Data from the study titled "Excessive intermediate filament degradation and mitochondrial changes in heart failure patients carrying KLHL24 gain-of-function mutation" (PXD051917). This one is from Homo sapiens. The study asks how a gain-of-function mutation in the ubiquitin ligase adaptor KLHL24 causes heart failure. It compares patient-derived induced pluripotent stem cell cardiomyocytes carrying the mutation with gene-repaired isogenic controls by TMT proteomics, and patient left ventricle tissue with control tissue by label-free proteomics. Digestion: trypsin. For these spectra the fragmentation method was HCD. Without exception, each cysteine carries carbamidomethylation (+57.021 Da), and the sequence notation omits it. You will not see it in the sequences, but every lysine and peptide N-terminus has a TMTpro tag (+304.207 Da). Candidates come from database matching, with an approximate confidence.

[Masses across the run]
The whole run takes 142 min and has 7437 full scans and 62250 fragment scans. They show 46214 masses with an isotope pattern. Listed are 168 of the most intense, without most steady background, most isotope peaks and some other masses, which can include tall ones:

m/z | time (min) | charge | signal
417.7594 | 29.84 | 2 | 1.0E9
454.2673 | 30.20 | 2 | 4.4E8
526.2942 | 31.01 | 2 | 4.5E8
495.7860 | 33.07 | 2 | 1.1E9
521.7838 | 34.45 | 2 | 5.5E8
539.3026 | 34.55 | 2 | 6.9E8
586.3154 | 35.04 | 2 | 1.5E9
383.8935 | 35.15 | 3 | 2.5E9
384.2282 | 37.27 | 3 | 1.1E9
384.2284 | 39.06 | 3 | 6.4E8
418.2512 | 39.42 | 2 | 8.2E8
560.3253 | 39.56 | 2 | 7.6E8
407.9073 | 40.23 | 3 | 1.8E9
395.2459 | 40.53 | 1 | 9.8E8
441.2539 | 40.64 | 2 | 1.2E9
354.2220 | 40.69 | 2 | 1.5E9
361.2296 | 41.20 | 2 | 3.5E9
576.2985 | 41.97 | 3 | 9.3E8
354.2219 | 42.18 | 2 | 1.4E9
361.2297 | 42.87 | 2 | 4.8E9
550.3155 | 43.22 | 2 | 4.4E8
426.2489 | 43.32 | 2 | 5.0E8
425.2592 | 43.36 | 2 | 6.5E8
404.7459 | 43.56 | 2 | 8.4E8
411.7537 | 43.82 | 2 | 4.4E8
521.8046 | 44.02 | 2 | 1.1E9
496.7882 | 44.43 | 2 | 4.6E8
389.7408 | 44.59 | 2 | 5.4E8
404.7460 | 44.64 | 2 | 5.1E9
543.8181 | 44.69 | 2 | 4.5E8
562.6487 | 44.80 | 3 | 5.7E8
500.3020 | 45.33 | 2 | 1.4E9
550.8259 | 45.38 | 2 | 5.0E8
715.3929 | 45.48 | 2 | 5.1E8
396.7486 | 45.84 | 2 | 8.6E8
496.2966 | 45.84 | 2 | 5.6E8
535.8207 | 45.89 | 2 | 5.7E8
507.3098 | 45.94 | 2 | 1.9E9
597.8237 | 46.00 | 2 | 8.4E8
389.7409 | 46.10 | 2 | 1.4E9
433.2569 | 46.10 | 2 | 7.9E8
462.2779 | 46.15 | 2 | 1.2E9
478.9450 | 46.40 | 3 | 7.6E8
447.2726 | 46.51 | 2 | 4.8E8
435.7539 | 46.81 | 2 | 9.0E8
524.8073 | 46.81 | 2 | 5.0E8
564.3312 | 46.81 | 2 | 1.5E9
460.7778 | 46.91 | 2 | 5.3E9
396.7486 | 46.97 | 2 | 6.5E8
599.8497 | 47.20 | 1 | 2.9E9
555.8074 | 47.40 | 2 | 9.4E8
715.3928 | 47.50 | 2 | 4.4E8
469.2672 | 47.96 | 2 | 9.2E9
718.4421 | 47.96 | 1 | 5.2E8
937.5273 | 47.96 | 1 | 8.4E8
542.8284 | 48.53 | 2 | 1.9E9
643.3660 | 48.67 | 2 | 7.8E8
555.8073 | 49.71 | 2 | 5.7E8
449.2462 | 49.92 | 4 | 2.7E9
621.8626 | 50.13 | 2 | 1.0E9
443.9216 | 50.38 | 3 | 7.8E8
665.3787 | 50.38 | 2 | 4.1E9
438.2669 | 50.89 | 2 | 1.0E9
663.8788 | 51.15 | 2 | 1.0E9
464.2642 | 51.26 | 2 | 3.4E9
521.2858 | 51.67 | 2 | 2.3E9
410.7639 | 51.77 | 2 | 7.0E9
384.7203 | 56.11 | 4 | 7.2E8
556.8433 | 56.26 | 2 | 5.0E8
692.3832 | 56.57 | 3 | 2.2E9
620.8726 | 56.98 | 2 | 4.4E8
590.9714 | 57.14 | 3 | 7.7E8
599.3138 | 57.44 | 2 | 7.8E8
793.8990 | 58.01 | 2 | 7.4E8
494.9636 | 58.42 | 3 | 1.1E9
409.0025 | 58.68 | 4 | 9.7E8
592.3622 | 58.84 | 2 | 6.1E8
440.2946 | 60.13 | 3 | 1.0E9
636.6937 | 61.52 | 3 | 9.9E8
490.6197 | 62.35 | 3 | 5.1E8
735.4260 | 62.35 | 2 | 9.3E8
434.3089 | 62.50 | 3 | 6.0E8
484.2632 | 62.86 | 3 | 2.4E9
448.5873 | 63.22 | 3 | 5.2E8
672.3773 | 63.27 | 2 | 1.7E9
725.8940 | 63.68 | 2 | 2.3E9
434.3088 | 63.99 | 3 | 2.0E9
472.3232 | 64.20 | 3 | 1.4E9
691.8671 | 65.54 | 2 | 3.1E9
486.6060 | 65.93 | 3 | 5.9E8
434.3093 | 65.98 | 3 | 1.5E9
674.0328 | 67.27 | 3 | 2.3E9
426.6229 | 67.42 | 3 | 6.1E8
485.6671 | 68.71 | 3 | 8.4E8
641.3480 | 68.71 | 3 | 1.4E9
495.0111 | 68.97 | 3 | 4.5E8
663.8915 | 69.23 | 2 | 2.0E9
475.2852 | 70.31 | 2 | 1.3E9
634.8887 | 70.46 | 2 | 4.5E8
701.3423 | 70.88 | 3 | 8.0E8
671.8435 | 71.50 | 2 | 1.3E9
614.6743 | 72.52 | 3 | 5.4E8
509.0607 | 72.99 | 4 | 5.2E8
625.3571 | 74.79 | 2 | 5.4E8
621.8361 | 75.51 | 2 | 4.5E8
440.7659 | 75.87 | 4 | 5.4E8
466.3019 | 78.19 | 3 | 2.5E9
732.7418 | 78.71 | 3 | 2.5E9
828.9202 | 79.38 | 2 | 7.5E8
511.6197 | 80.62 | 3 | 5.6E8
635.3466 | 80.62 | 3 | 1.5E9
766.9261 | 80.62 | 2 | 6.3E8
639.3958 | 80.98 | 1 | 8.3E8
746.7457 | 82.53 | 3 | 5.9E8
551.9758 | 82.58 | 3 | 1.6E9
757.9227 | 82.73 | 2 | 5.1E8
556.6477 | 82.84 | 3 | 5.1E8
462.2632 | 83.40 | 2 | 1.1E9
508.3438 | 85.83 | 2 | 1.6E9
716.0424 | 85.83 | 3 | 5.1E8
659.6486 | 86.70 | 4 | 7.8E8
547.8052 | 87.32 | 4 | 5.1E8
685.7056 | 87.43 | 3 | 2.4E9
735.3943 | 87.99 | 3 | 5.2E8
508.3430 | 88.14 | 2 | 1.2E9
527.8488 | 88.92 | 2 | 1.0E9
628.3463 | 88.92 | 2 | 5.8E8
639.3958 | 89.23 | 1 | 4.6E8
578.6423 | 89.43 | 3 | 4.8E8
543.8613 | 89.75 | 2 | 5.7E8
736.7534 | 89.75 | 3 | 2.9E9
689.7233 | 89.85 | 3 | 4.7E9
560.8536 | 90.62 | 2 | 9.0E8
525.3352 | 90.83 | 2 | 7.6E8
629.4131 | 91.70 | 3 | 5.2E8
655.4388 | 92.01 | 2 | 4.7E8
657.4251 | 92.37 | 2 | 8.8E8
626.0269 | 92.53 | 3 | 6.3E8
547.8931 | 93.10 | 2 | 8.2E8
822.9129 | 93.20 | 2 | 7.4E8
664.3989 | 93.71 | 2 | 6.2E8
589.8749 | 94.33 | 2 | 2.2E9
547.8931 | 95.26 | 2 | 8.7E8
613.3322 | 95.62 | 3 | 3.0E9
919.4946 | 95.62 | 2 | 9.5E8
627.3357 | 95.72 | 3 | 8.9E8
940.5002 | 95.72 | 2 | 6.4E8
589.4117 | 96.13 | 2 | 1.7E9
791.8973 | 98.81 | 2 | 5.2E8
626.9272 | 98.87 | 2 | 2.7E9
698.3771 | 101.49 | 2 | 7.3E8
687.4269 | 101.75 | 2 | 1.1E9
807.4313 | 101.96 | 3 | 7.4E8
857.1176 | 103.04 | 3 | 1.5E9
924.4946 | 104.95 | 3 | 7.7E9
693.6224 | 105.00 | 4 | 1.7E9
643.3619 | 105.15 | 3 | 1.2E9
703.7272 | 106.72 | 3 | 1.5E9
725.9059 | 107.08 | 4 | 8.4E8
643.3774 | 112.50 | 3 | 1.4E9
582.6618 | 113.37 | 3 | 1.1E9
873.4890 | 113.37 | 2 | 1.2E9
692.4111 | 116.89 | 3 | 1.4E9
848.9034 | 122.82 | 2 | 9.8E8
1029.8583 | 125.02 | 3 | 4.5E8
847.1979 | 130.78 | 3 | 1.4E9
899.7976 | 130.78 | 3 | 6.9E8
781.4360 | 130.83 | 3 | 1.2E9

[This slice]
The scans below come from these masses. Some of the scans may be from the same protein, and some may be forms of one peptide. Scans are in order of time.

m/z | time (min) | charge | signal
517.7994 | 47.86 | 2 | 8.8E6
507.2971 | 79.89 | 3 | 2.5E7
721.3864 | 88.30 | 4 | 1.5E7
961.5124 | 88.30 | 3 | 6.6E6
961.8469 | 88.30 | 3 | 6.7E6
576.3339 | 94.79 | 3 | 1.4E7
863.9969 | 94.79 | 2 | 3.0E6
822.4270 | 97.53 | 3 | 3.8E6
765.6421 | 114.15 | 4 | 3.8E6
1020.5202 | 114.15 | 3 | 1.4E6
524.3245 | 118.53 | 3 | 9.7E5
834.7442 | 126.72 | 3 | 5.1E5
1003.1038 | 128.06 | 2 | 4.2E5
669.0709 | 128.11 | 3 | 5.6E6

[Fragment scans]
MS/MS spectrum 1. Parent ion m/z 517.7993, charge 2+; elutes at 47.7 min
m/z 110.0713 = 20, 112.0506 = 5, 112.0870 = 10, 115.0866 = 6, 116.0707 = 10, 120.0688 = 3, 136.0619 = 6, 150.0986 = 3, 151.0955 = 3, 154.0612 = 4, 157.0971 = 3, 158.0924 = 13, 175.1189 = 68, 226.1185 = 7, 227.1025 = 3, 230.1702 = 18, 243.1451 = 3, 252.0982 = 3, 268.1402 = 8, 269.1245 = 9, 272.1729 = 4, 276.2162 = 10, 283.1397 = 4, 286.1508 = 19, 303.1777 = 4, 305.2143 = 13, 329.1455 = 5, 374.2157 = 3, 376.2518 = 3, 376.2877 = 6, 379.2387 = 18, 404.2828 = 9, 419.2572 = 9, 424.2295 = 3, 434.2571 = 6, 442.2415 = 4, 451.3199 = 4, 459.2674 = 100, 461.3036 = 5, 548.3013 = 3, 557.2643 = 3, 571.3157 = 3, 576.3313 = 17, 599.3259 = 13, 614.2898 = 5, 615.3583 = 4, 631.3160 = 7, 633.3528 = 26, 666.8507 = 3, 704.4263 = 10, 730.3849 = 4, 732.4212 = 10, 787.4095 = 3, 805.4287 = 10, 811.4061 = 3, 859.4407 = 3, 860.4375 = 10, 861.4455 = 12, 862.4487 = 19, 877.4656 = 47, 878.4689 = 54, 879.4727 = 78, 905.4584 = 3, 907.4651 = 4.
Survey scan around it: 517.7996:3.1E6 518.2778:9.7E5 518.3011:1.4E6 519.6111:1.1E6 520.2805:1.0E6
Peptide: VGDGVQR
Reliability: 0.99
Protein: Induced myeloid leukemia cell differentiation protein Mcl-1 (MCL1, Q07820)
Assigned peaks: 175.1189 is y1; 303.1777 is y2; 459.2674 is y4; 631.3160 is y6; 404.2828 is b1; 461.3036 is b2; 576.3313 is b3; 633.3528 is b4; 732.4212 is b5; 158.0924 is y1-NH3; 286.1508 is y2-NH3; 442.2415 is y4-NH3; 557.2643 is y5-NH3; 614.2898 is y6-NH3; 376.2877 is a1; 704.4263 is a5; 329.1455 is int(GDGV); 112.0870 is R-NH3 immonium; 305.2143 is whole tag

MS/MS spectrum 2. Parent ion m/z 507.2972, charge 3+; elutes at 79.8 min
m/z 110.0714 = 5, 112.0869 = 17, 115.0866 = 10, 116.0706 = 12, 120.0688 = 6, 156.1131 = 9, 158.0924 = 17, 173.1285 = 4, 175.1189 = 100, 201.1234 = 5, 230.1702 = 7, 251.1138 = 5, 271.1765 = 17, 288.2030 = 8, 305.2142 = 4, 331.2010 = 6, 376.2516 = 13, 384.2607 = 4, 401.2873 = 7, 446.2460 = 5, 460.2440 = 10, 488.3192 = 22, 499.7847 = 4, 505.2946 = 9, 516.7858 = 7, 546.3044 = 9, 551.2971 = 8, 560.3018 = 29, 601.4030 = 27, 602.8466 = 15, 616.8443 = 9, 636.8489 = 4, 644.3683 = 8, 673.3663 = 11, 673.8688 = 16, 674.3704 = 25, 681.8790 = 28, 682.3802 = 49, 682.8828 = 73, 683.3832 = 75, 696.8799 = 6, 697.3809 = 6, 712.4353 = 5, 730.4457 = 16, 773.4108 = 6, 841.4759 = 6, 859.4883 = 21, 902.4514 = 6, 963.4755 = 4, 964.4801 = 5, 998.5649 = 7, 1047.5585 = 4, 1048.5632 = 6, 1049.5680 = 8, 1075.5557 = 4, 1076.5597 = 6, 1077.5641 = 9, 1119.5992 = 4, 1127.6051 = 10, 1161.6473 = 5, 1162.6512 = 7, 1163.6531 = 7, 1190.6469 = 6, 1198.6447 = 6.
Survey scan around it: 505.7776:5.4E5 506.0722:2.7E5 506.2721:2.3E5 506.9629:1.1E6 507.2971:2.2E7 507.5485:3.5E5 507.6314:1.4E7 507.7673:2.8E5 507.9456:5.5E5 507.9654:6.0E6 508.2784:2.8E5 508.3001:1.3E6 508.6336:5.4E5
Peptide: AEREELSLLR
Reliability: 0.99
Protein: Coiled-coil domain-containing protein 141 (CCDC141, Q6ZP82)
Assigned peaks: 175.1189 is y1; 288.2030 is y2; 401.2873 is y3; 488.3192 is y4; 601.4030 is y5; 730.4457 is y6; 859.4883 is y7; 376.2516 is b1; 505.2946 is b2; 331.2010 is b3 2+; 460.2440 is b5 2+; 516.7858 is b6 2+; 1119.5992 is b7; 560.3018 is b7 2+; 616.8443 is b8 2+; 158.0924 is y1-NH3; 271.1765 is y2-NH3; 384.2607 is y3-NH3; 712.4353 is y6-H2O; 841.4759 is y7-H2O; 998.5649 is y8-NH3; 499.7847 is y8-NH3 2+; 1127.6051 is y9-NH3; 644.3683 is b3-NH3; 773.4108 is b4-NH3; 902.4514 is b5-NH3; 551.2971 is b7-H2O 2+; 173.1285 is int(LS-CO); 201.1234 is int(LS); 112.0869 is R-NH3 immonium; 305.2142 is whole tag

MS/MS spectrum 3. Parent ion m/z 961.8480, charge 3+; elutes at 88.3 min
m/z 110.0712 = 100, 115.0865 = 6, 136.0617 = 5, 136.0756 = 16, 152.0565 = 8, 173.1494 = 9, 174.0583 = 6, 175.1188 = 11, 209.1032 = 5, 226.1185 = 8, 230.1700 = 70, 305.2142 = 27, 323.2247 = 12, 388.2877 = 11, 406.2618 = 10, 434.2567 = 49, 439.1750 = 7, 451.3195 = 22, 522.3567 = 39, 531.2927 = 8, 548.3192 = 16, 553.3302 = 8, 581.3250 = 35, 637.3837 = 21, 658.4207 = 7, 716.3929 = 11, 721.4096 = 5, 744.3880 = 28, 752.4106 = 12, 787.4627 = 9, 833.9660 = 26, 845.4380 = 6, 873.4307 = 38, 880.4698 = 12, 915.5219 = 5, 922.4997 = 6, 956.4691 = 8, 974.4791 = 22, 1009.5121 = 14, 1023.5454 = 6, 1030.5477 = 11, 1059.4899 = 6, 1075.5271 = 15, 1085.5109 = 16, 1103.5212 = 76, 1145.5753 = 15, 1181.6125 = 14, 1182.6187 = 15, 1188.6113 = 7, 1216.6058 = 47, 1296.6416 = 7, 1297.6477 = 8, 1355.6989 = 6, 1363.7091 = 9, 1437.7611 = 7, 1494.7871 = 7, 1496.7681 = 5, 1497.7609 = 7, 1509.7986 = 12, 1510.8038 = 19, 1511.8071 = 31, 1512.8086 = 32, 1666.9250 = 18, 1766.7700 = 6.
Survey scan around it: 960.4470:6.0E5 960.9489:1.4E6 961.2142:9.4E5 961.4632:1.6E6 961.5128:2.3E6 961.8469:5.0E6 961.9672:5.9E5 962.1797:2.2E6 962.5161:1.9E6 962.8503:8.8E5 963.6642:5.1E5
Peptide: EFYETEIPQKEQDDAK isolated at M+1
Reliability: 0.99
Protein: Coiled-coil domain-containing protein 141 (CCDC141, Q6ZP82)
Assigned peaks: 451.3195 is y1; 522.3567 is y2; 637.3837 is y3; 752.4106 is y4; 880.4698 is y5; 1009.5121 is y6; 721.4096 is y7 2+; 1666.9250 is y9; 833.9660 is y9 2+; 434.2567 is b1; 581.3250 is b2; 744.3880 is b3; 873.4307 is b4; 974.4791 is b5; 1103.5212 is b6; 1216.6058 is b7; 956.4691 is b5-H2O; 1085.5109 is b6-H2O; 406.2618 is a1; 553.3302 is a2; 716.3929 is a3; 845.4380 is a4; 1075.5271 is a6; 1188.6113 is a7; 226.1185 is int(PQ); 658.4207 is int(PQK); 787.4627 is int(PQKE); 915.5219 is int(PQKEQ); 1030.5477 is int(PQKEQD); 136.0756 is Y immonium; 305.2142 is whole tag

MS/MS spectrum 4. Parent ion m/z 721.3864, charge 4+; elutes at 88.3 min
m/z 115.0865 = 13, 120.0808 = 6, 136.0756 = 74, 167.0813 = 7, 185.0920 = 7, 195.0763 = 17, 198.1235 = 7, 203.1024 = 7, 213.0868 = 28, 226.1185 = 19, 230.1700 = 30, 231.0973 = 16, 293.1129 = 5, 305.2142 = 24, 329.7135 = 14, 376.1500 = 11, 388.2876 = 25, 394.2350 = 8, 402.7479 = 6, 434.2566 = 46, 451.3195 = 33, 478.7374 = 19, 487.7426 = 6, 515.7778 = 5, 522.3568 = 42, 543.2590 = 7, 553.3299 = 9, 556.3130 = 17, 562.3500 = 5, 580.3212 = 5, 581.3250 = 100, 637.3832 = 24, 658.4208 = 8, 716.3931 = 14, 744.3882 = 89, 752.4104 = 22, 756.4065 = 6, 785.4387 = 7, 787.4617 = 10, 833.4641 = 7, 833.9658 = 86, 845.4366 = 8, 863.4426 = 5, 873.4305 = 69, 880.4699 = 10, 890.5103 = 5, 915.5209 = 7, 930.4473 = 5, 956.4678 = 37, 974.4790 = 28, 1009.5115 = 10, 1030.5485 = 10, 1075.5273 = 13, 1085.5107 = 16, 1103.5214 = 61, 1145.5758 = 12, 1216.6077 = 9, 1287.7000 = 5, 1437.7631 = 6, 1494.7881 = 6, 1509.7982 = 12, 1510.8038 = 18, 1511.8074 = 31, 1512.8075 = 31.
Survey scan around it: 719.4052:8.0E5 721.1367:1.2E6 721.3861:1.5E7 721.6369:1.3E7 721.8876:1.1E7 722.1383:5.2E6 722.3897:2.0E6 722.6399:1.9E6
Peptide: EFYETEIPQKEQDDAK
Reliability: 0.99
Protein: Coiled-coil domain-containing protein 141 (CCDC141, Q6ZP82)
Assigned peaks: 451.3195 is y1; 522.3568 is y2; 637.3832 is y3; 752.4104 is y4; 880.4699 is y5; 1009.5115 is y6; 785.4387 is y8 2+; 833.9658 is y9 2+; 556.3130 is y9 3+; 890.5103 is y10 2+; 434.2566 is b1; 581.3250 is b2; 744.3882 is b3; 873.4305 is b4; 974.4790 is b5; 1103.5214 is b6; 1216.6077 is b7; 863.4426 is y5-NH3; 956.4678 is b5-H2O; 1085.5107 is b6-H2O; 553.3299 is a2; 716.3931 is a3; 845.4366 is a4; 1075.5273 is a6; 198.1235 is int(PQ-CO); 203.1024 is int(ET-CO); 213.0868 is int(ET-H2O); 226.1185 is int(PQ); 231.0973 is int(ET); 293.1129 is int(YE); 562.3500 is int(KE); 658.4208 is int(PQK); 787.4617 is int(PQKE); 915.5209 is int(PQKEQ); 1030.5485 is int(PQKEQD); 120.0808 is F immonium; 136.0756 is Y immonium; 305.2142 is whole tag

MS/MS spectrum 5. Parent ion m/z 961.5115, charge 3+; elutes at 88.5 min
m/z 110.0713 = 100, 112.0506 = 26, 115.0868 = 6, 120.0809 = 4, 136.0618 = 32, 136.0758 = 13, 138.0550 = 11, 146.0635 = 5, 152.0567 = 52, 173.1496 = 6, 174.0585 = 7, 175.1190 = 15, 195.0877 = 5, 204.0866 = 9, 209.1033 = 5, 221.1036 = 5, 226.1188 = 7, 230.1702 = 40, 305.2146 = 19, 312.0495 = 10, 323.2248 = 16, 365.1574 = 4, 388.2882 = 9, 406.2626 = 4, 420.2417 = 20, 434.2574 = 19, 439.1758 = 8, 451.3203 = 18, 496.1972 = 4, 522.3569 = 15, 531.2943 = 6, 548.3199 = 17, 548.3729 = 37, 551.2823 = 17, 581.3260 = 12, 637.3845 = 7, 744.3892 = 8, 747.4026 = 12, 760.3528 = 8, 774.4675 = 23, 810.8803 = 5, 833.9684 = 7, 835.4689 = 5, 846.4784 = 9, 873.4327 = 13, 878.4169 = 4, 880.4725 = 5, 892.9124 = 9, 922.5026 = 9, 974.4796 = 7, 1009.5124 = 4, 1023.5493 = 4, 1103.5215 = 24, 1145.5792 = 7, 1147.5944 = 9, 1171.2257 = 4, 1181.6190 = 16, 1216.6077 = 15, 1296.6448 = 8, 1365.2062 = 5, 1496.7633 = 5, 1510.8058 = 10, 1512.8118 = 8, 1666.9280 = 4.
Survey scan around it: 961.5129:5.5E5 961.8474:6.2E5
Same neutral mass as scan 4, in a different charge state and at about the same time. Shared peaks include that scan's b6, b7, y1, y2, y3, y5, y6 and y9 2+.
Peptide: EFYETEIPQKEQDDAK
Reliability: 0.99
Protein: Coiled-coil domain-containing protein 141 (CCDC141, Q6ZP82)
Assigned peaks: 451.3203 is y1; 522.3569 is y2; 637.3845 is y3; 880.4725 is y5; 1009.5124 is y6; 1666.9280 is y9; 833.9684 is y9 2+; 434.2574 is b1; 581.3260 is b2; 744.3892 is b3; 873.4327 is b4; 974.4796 is b5; 1103.5215 is b6; 1216.6077 is b7; 406.2626 is a1; 120.0809 is F immonium; 136.0758 is Y immonium; 305.2146 is whole tag

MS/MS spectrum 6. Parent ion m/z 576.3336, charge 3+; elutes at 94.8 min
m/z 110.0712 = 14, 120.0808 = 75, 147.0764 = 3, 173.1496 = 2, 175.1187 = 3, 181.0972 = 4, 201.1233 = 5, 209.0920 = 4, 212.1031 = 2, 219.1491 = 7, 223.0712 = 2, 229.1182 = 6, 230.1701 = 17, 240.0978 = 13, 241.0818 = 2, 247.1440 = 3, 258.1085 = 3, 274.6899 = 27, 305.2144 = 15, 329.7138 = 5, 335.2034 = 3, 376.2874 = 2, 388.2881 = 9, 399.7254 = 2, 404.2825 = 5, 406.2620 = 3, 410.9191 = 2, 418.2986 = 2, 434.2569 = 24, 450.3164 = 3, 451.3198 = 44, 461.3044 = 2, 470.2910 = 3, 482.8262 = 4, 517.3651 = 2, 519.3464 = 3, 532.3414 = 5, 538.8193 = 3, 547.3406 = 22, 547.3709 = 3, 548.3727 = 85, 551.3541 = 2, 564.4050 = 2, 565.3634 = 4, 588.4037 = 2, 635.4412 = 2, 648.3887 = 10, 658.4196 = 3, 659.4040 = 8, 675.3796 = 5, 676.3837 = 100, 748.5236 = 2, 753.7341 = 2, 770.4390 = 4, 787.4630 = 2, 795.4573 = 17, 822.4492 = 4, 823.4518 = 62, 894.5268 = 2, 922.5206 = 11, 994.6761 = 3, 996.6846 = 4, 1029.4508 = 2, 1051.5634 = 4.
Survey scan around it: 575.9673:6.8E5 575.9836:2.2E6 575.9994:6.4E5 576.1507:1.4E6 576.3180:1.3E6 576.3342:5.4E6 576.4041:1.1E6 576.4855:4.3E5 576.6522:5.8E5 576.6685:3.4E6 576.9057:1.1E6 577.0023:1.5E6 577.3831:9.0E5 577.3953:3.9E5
Peptide: ELEFVEQPK
Reliability: 0.99
Protein: Coiled-coil domain-containing protein 141 (CCDC141, Q6ZP82)
Assigned peaks: 451.3198 is y1; 548.3727 is y2; 274.6899 is y2 2+; 434.2569 is b1; 547.3406 is b2; 676.3837 is b3; 823.4518 is b4; 922.5206 is b5; 1051.5634 is b6; 658.4196 is y3-H2O; 659.4040 is y3-NH3; 787.4630 is y4-H2O; 406.2620 is a1; 519.3464 is a2; 648.3887 is a3; 795.4573 is a4; 894.5268 is a5; 201.1233 is int(VE-CO); 219.1491 is int(FV-CO); 229.1182 is int(VE); 240.0978 is int(EQ-H2O); 247.1440 is int(FV); 258.1085 is int(EQ); 120.0808 is F immonium; 305.2144 is whole tag

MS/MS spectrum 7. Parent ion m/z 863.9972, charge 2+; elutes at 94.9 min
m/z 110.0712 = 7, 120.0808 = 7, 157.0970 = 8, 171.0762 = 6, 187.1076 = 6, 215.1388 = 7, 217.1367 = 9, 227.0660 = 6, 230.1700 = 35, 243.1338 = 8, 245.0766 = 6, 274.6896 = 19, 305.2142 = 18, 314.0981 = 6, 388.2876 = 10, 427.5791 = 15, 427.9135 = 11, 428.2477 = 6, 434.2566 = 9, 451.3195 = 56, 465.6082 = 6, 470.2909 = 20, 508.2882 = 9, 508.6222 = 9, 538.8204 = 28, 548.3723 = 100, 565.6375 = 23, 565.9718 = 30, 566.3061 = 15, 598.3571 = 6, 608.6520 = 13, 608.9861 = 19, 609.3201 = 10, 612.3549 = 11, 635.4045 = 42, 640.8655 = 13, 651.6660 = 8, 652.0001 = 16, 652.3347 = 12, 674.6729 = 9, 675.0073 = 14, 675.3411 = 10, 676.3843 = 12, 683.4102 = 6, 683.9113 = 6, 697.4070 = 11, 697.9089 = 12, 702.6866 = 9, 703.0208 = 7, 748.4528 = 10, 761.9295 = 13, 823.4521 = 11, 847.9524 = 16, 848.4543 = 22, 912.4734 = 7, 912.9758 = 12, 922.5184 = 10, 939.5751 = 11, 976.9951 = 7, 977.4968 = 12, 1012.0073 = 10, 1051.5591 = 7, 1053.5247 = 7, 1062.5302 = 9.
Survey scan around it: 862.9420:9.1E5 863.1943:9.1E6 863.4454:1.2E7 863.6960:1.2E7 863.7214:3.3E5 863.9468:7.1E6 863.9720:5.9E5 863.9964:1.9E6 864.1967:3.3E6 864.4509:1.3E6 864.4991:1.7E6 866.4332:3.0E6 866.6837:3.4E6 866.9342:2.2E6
Same neutral mass as scan 6, in a different charge state and at about the same time. Shared peaks include scan 6's b1, b3, b4, b5, b6, y1 and y2.
Peptide: ELEFVEQPK
Reliability: 0.99
Protein: Coiled-coil domain-containing protein 141 (CCDC141, Q6ZP82)
Assigned peaks: 451.3195 is y1; 548.3723 is y2; 434.2566 is b1; 676.3843 is b3; 823.4521 is b4; 922.5184 is b5; 1051.5591 is b6; 120.0808 is F immonium; 305.2142 is whole tag

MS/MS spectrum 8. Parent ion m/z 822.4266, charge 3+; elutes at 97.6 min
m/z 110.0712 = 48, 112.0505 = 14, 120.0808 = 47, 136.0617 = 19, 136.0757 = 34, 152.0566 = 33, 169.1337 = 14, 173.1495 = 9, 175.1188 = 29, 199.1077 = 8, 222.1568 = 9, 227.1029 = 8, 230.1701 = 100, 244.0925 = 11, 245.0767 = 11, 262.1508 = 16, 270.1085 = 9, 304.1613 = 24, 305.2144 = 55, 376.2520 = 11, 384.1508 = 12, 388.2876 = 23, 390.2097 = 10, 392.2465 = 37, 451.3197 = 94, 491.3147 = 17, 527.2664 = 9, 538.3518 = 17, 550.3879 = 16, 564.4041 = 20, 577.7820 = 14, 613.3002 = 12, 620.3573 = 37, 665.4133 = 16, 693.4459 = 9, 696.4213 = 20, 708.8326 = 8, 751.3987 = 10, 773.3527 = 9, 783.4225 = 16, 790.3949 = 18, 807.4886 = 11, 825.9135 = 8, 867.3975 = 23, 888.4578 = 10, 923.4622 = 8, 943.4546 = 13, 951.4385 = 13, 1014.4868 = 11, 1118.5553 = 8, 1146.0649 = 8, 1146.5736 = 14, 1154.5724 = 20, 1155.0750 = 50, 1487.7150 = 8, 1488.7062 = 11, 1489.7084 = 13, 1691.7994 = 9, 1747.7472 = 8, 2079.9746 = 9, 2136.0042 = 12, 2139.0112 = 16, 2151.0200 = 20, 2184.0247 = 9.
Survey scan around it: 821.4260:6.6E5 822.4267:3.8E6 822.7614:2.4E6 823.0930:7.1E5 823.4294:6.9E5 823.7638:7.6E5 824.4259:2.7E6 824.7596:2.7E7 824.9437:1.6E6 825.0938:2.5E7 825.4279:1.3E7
Peptide: SVEYCAMRDEINELK
Reliability: 0.99
Protein: Coiled-coil domain-containing protein 141 (CCDC141, Q6ZP82)
Assigned peaks: 451.3197 is y1; 564.4041 is y2; 693.4459 is y3; 807.4886 is y4; 923.4622 is y12 2+; 392.2465 is b1; 491.3147 is b2; 620.3573 is b3; 783.4225 is b4; 943.4546 is b5; 1014.4868 is b6; 708.8326 is b9 2+; 773.3527 is b10 2+; 951.4385 is b13 2+; 136.0757 is Y immonium; 305.2144 is whole tag

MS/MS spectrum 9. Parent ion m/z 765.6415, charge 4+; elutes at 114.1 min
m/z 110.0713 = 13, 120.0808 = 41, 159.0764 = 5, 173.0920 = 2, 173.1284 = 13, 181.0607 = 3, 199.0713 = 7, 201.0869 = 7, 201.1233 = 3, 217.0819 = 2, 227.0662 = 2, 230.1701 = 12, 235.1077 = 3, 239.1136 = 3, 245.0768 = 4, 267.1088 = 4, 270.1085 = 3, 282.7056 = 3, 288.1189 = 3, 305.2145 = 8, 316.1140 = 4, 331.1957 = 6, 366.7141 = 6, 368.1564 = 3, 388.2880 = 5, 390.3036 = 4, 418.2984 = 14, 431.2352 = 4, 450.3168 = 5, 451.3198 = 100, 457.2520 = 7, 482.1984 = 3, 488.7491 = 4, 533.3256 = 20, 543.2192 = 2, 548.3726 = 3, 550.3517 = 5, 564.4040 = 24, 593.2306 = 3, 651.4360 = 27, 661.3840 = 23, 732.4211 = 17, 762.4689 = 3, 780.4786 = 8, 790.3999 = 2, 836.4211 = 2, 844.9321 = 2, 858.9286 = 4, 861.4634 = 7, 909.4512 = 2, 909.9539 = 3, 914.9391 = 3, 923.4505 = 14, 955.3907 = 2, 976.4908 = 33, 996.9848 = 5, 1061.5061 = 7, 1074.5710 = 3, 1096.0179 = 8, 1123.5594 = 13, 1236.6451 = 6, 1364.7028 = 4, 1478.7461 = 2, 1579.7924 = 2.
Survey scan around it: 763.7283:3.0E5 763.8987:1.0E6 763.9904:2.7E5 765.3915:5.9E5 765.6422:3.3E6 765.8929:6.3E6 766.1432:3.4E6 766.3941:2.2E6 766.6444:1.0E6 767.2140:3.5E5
Peptide: IDQAEDFLQNTHEFESAESLK
Reliability: 0.99
Protein: Coiled-coil domain-containing protein 141 (CCDC141, Q6ZP82)
Assigned peaks: 451.3198 is y1; 564.4040 is y2; 282.7056 is y2 2+; 651.4360 is y3; 780.4786 is y4; 418.2984 is b1; 533.3256 is b2; 661.3840 is b3; 732.4211 is b4; 861.4634 is b5; 976.4908 is b6; 1123.5594 is b7; 1236.6451 is b8; 1364.7028 is b9; 1478.7461 is b10; 1579.7924 is b11; 858.9286 is b12 2+; 923.4505 is b13 2+; 996.9848 is b14 2+; 1061.5061 is b15 2+; 762.4689 is y4-H2O; 914.9391 is b13-NH3 2+; 1096.0179 is b16-H2O 2+; 390.3036 is a1; 159.0764 is int(SA); 173.0920 is int(AE-CO); 173.1284 is int(SL-CO); 199.0713 is int(ES-H2O); 201.0869 is int(AE); 201.1233 is int(SL); 217.0819 is int(ES); 227.0662 is int(ED-H2O); 239.1136 is int(TH); 245.0768 is int(ED); 267.1088 is int(HE); 270.1085 is int(ESA-H2O); 288.1189 is int(ESA); 316.1140 is int(AED); 368.1564 is int(THE); 482.1984 is int(NTHE); 543.2192 is int(HEFE); 110.0713 is H immonium; 120.0808 is F immonium; 305.2145 is whole tag

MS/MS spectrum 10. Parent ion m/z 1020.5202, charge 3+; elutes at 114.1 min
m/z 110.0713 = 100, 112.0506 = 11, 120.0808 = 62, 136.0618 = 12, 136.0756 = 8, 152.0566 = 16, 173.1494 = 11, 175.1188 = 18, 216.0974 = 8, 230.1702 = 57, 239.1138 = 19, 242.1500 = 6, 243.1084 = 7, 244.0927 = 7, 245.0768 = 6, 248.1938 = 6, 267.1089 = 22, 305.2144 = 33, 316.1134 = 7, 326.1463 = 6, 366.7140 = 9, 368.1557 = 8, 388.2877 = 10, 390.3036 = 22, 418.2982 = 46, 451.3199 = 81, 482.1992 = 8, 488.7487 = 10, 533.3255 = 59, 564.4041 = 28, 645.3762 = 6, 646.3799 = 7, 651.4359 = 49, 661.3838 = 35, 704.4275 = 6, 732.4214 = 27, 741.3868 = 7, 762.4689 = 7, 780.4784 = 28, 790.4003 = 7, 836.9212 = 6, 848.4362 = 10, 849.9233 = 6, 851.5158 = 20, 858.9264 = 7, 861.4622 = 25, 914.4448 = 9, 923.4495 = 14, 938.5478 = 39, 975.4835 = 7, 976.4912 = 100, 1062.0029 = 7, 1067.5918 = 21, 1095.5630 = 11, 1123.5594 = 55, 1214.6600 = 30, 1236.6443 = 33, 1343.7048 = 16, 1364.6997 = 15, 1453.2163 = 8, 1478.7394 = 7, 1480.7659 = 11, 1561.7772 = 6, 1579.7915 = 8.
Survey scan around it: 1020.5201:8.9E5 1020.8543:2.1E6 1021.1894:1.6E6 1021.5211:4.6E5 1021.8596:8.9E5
Same neutral mass as scan 9, at another charge and at about the same time. Shared peaks include scan 9's b10, b11, b12 2+, b13 2+, y1, y2, y3 and y4.
Peptide: IDQAEDFLQNTHEFESAESLK
Reliability: 0.99
Protein: Coiled-coil domain-containing protein 141 (CCDC141, Q6ZP82)
Assigned peaks: 451.3199 is y1; 564.4041 is y2; 651.4359 is y3; 780.4784 is y4; 851.5158 is y5; 938.5478 is y6; 1067.5918 is y7; 1214.6600 is y8; 1343.7048 is y9; 1480.7659 is y10; 848.4362 is y12 2+; 418.2982 is b1; 533.3255 is b2; 661.3838 is b3; 732.4214 is b4; 861.4622 is b5; 976.4912 is b6; 1123.5594 is b7; 1236.6443 is b8; 1364.6997 is b9; 1478.7394 is b10; 1579.7915 is b11; 858.9264 is b12 2+; 923.4495 is b13 2+; 762.4689 is y4-H2O; 1561.7772 is b11-H2O; 849.9233 is b12-H2O 2+; 914.4448 is b13-H2O 2+; 390.3036 is a1; 704.4275 is a4; 1095.5630 is a7; 216.0974 is int(NT); 239.1138 is int(TH); 242.1500 is int(LQ); 243.1084 is int(QN); 244.0927 is int(DQ); 245.0768 is int(ED); 267.1089 is int(HE); 316.1134 is int(AED); 368.1557 is int(THE); 482.1992 is int(NTHE); 110.0713 is H immonium; 120.0808 is F immonium; 305.2144 is whole tag

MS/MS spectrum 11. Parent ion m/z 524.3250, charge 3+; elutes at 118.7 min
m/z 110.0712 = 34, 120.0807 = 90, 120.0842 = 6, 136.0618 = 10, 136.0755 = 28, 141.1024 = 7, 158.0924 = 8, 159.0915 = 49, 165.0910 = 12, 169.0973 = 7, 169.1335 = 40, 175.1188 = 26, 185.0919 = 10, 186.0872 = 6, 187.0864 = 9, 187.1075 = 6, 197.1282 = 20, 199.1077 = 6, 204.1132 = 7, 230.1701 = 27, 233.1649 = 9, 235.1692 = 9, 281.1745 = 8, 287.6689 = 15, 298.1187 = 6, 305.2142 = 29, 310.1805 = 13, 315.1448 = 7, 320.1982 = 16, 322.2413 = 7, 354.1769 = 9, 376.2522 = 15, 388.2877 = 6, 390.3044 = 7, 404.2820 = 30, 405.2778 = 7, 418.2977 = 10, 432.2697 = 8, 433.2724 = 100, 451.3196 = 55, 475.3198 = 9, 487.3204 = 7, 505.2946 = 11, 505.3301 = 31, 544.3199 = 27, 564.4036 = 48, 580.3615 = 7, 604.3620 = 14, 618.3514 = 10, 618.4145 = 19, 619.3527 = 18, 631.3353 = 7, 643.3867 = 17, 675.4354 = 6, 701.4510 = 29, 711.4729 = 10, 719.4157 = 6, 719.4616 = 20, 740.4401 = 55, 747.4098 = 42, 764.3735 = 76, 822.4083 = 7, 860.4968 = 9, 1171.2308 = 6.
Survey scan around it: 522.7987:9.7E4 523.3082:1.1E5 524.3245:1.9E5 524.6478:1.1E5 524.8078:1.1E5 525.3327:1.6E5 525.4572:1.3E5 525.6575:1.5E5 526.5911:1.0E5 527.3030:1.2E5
Peptide: QWQLFLK
Reliability: 0.99
Protein: Coiled-coil domain-containing protein 141 (CCDC141, Q6ZP82)
Assigned peaks: 451.3196 is y1; 564.4036 is y2; 711.4729 is y3; 433.2724 is b1; 619.3527 is b2; 747.4098 is b3; 860.4968 is b4; 405.2778 is a1; 719.4157 is a3; 120.0807 is F immonium; 159.0915 is W immonium; 305.2142 is whole tag

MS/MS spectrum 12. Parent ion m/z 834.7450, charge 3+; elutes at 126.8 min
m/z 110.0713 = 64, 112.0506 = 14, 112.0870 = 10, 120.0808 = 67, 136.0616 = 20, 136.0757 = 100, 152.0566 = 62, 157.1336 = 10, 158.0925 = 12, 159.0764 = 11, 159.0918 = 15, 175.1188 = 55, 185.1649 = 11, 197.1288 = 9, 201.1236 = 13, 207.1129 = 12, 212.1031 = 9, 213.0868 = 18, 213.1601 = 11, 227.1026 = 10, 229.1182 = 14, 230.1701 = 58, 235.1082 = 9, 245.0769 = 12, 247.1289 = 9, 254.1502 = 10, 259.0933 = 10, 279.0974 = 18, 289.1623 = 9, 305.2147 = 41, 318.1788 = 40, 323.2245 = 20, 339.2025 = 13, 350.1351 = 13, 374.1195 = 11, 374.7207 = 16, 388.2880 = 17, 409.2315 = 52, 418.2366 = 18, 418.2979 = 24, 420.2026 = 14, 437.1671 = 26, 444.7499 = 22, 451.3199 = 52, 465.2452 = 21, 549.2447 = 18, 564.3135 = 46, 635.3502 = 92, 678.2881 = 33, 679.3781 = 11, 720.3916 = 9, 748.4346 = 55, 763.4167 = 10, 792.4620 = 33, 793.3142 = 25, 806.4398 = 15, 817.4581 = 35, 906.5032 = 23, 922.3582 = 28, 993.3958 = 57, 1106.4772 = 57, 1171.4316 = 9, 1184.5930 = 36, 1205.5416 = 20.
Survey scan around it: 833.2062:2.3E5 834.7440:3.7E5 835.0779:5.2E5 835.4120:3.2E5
Peptide: CVALSAYDLVLAEDEEMNR
Reliability: 0.99
Protein: Guanine nucleotide-binding protein G(i) subunit alpha-2 (GNAI2, P04899)
Assigned peaks: 175.1188 is y1; 289.1623 is y2; 420.2026 is y3; 549.2447 is y4; 678.2881 is y5; 793.3142 is y6; 922.3582 is y7; 993.3958 is y8; 1106.4772 is y9; 1205.5416 is y10; 465.2452 is b1; 564.3135 is b2; 635.3502 is b3; 748.4346 is b4; 906.5032 is b6; 1184.5930 is b8; 158.0925 is y1-NH3; 817.4581 is b5-H2O; 159.0764 is int(SA); 185.1649 is int(LV-CO); 201.1236 is int(LS); 207.1129 is int(AY-CO); 213.1601 is int(LV); 229.1182 is int(DL); 235.1082 is int(AY); 245.0769 is int(ED); 259.0933 is int(EE); 279.0974 is int(YD); 350.1351 is int(AYD); 374.1195 is int(EDE); 437.1671 is int(SAYD); 112.0870 is R-NH3 immonium; 136.0757 is Y immonium; 305.2147 is whole tag

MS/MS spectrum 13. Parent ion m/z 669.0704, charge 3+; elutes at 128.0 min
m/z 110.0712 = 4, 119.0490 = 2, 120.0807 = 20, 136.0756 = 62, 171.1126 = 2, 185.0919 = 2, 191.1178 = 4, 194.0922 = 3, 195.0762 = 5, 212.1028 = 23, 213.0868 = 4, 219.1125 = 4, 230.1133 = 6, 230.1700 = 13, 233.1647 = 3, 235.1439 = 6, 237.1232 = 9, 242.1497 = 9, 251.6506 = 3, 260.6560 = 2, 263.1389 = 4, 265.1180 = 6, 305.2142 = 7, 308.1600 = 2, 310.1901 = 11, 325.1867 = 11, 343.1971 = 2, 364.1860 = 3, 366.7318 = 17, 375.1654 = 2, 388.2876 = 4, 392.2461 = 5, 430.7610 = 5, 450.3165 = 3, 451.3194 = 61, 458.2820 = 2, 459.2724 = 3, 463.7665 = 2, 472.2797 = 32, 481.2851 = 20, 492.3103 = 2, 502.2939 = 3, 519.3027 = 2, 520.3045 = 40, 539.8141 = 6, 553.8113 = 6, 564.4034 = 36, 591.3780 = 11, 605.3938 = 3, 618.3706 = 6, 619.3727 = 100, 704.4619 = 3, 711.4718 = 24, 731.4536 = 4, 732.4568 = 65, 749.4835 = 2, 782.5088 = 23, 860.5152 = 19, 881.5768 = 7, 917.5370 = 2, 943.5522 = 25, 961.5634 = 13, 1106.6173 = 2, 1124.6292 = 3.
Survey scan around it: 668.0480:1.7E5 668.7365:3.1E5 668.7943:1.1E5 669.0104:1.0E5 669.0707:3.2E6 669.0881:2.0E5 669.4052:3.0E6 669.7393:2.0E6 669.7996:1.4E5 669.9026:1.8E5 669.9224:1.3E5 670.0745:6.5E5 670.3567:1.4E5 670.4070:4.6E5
Peptide: SQVLQTYVAFLK
Reliability: 0.99
Protein: Coiled-coil domain-containing protein 141 (CCDC141, Q6ZP82)
Assigned peaks: 451.3194 is y1; 564.4034 is y2; 711.4718 is y3; 782.5088 is y4; 881.5768 is y5; 392.2461 is b1; 520.3045 is b2; 619.3727 is b3; 732.4568 is b4; 860.5152 is b5; 961.5634 is b6; 1124.6292 is b7; 502.2939 is b2-H2O; 943.5522 is b6-H2O; 1106.6173 is b7-H2O; 492.3103 is a2; 591.3780 is a3; 704.4619 is a4; 171.1126 is int(VA); 191.1178 is int(AF-CO); 212.1028 is int(QT-H2O); 219.1125 is int(AF); 230.1133 is int(QT); 235.1439 is int(YV-CO); 237.1232 is int(TY-CO); 242.1497 is int(LQ); 263.1389 is int(YV); 265.1180 is int(TY); 325.1867 is int(LQT-H2O); 343.1971 is int(LQT); 364.1860 is int(TYV); 120.0807 is F immonium; 136.0756 is Y immonium; 305.2142 is whole tag

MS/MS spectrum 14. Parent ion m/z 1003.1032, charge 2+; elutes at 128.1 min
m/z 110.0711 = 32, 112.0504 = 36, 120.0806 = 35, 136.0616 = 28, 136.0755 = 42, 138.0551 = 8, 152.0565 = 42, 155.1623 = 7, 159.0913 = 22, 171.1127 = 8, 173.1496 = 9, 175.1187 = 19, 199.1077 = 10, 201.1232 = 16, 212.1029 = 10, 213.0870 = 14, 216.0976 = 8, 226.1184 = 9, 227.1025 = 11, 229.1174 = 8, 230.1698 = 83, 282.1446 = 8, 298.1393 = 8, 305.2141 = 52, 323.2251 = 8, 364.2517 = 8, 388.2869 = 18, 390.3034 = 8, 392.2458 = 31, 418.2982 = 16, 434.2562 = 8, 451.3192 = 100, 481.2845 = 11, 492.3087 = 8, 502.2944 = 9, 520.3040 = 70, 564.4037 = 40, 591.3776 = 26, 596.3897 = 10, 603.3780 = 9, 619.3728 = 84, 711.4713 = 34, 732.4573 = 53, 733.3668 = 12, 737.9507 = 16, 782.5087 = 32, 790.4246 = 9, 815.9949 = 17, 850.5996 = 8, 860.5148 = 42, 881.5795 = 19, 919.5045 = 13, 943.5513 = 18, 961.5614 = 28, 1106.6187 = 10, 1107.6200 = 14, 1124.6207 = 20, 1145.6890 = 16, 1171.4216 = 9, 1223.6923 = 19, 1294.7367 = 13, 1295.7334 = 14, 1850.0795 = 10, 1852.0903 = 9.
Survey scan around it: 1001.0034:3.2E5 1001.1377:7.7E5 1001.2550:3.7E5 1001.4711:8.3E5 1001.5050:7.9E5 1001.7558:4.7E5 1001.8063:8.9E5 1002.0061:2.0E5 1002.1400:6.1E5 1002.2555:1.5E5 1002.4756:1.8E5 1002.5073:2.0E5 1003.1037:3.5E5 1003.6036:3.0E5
The same neutral mass as scan 13, at another charge and at about the same time. Recurring here: scan 13's b5, b6, b7, y1, y2, y3, y4 and y5.
Peptide: SQVLQTYVAFLK
Reliability: 0.99
Protein: Coiled-coil domain-containing protein 141 (CCDC141, Q6ZP82)
Assigned peaks: 451.3192 is y1; 564.4037 is y2; 711.4713 is y3; 782.5087 is y4; 881.5795 is y5; 1145.6890 is y7; 392.2458 is b1; 520.3040 is b2; 619.3728 is b3; 732.4573 is b4; 860.5148 is b5; 961.5614 is b6; 1124.6207 is b7; 1223.6923 is b8; 1294.7367 is b9; 502.2944 is b2-H2O; 943.5513 is b6-H2O; 1106.6187 is b7-H2O; 364.2517 is a1; 492.3087 is a2; 591.3776 is a3; 171.1127 is int(VA); 120.0806 is F immonium; 136.0755 is Y immonium; 305.2141 is whole tag; 1107.6200 is b7-H2O iso1; 1295.7334 is b9 iso1

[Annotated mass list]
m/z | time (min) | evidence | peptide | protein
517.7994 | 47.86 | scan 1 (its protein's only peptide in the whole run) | VGDGVQR | MCL1 (rests on one peptide)
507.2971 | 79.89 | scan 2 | AEREELSLLR | CCDC141
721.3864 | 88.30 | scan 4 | EFYETEIPQKEQDDAK | CCDC141
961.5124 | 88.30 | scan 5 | EFYETEIPQKEQDDAK | CCDC141
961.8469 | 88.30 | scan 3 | EFYETEIPQKEQDDAK isolated at M+1 | CCDC141
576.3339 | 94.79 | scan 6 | ELEFVEQPK | CCDC141
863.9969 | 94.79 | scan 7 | ELEFVEQPK | CCDC141
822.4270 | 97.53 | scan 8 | SVEYCAMRDEINELK | CCDC141
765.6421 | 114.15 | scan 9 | IDQAEDFLQNTHEFESAESLK | CCDC141
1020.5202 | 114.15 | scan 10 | IDQAEDFLQNTHEFESAESLK | CCDC141
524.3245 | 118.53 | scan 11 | QWQLFLK | CCDC141
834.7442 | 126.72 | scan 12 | CVALSAYDLVLAEDEEMNR | GNAI2
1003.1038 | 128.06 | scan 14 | SQVLQTYVAFLK | CCDC141
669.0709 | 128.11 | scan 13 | SQVLQTYVAFLK | CCDC141

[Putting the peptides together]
- Scans 2, 3, 4, 5, 6, 7, 8, 9, 10, 11, 13 and 14: 7 peptides of Coiled-coil domain-containing protein 141 (CCDC141, Q6ZP82). These scans cover residues 144-164, 558-569, 583-598, 609-615, 658-667, 807-815 and 896-910 of its 1530 residues.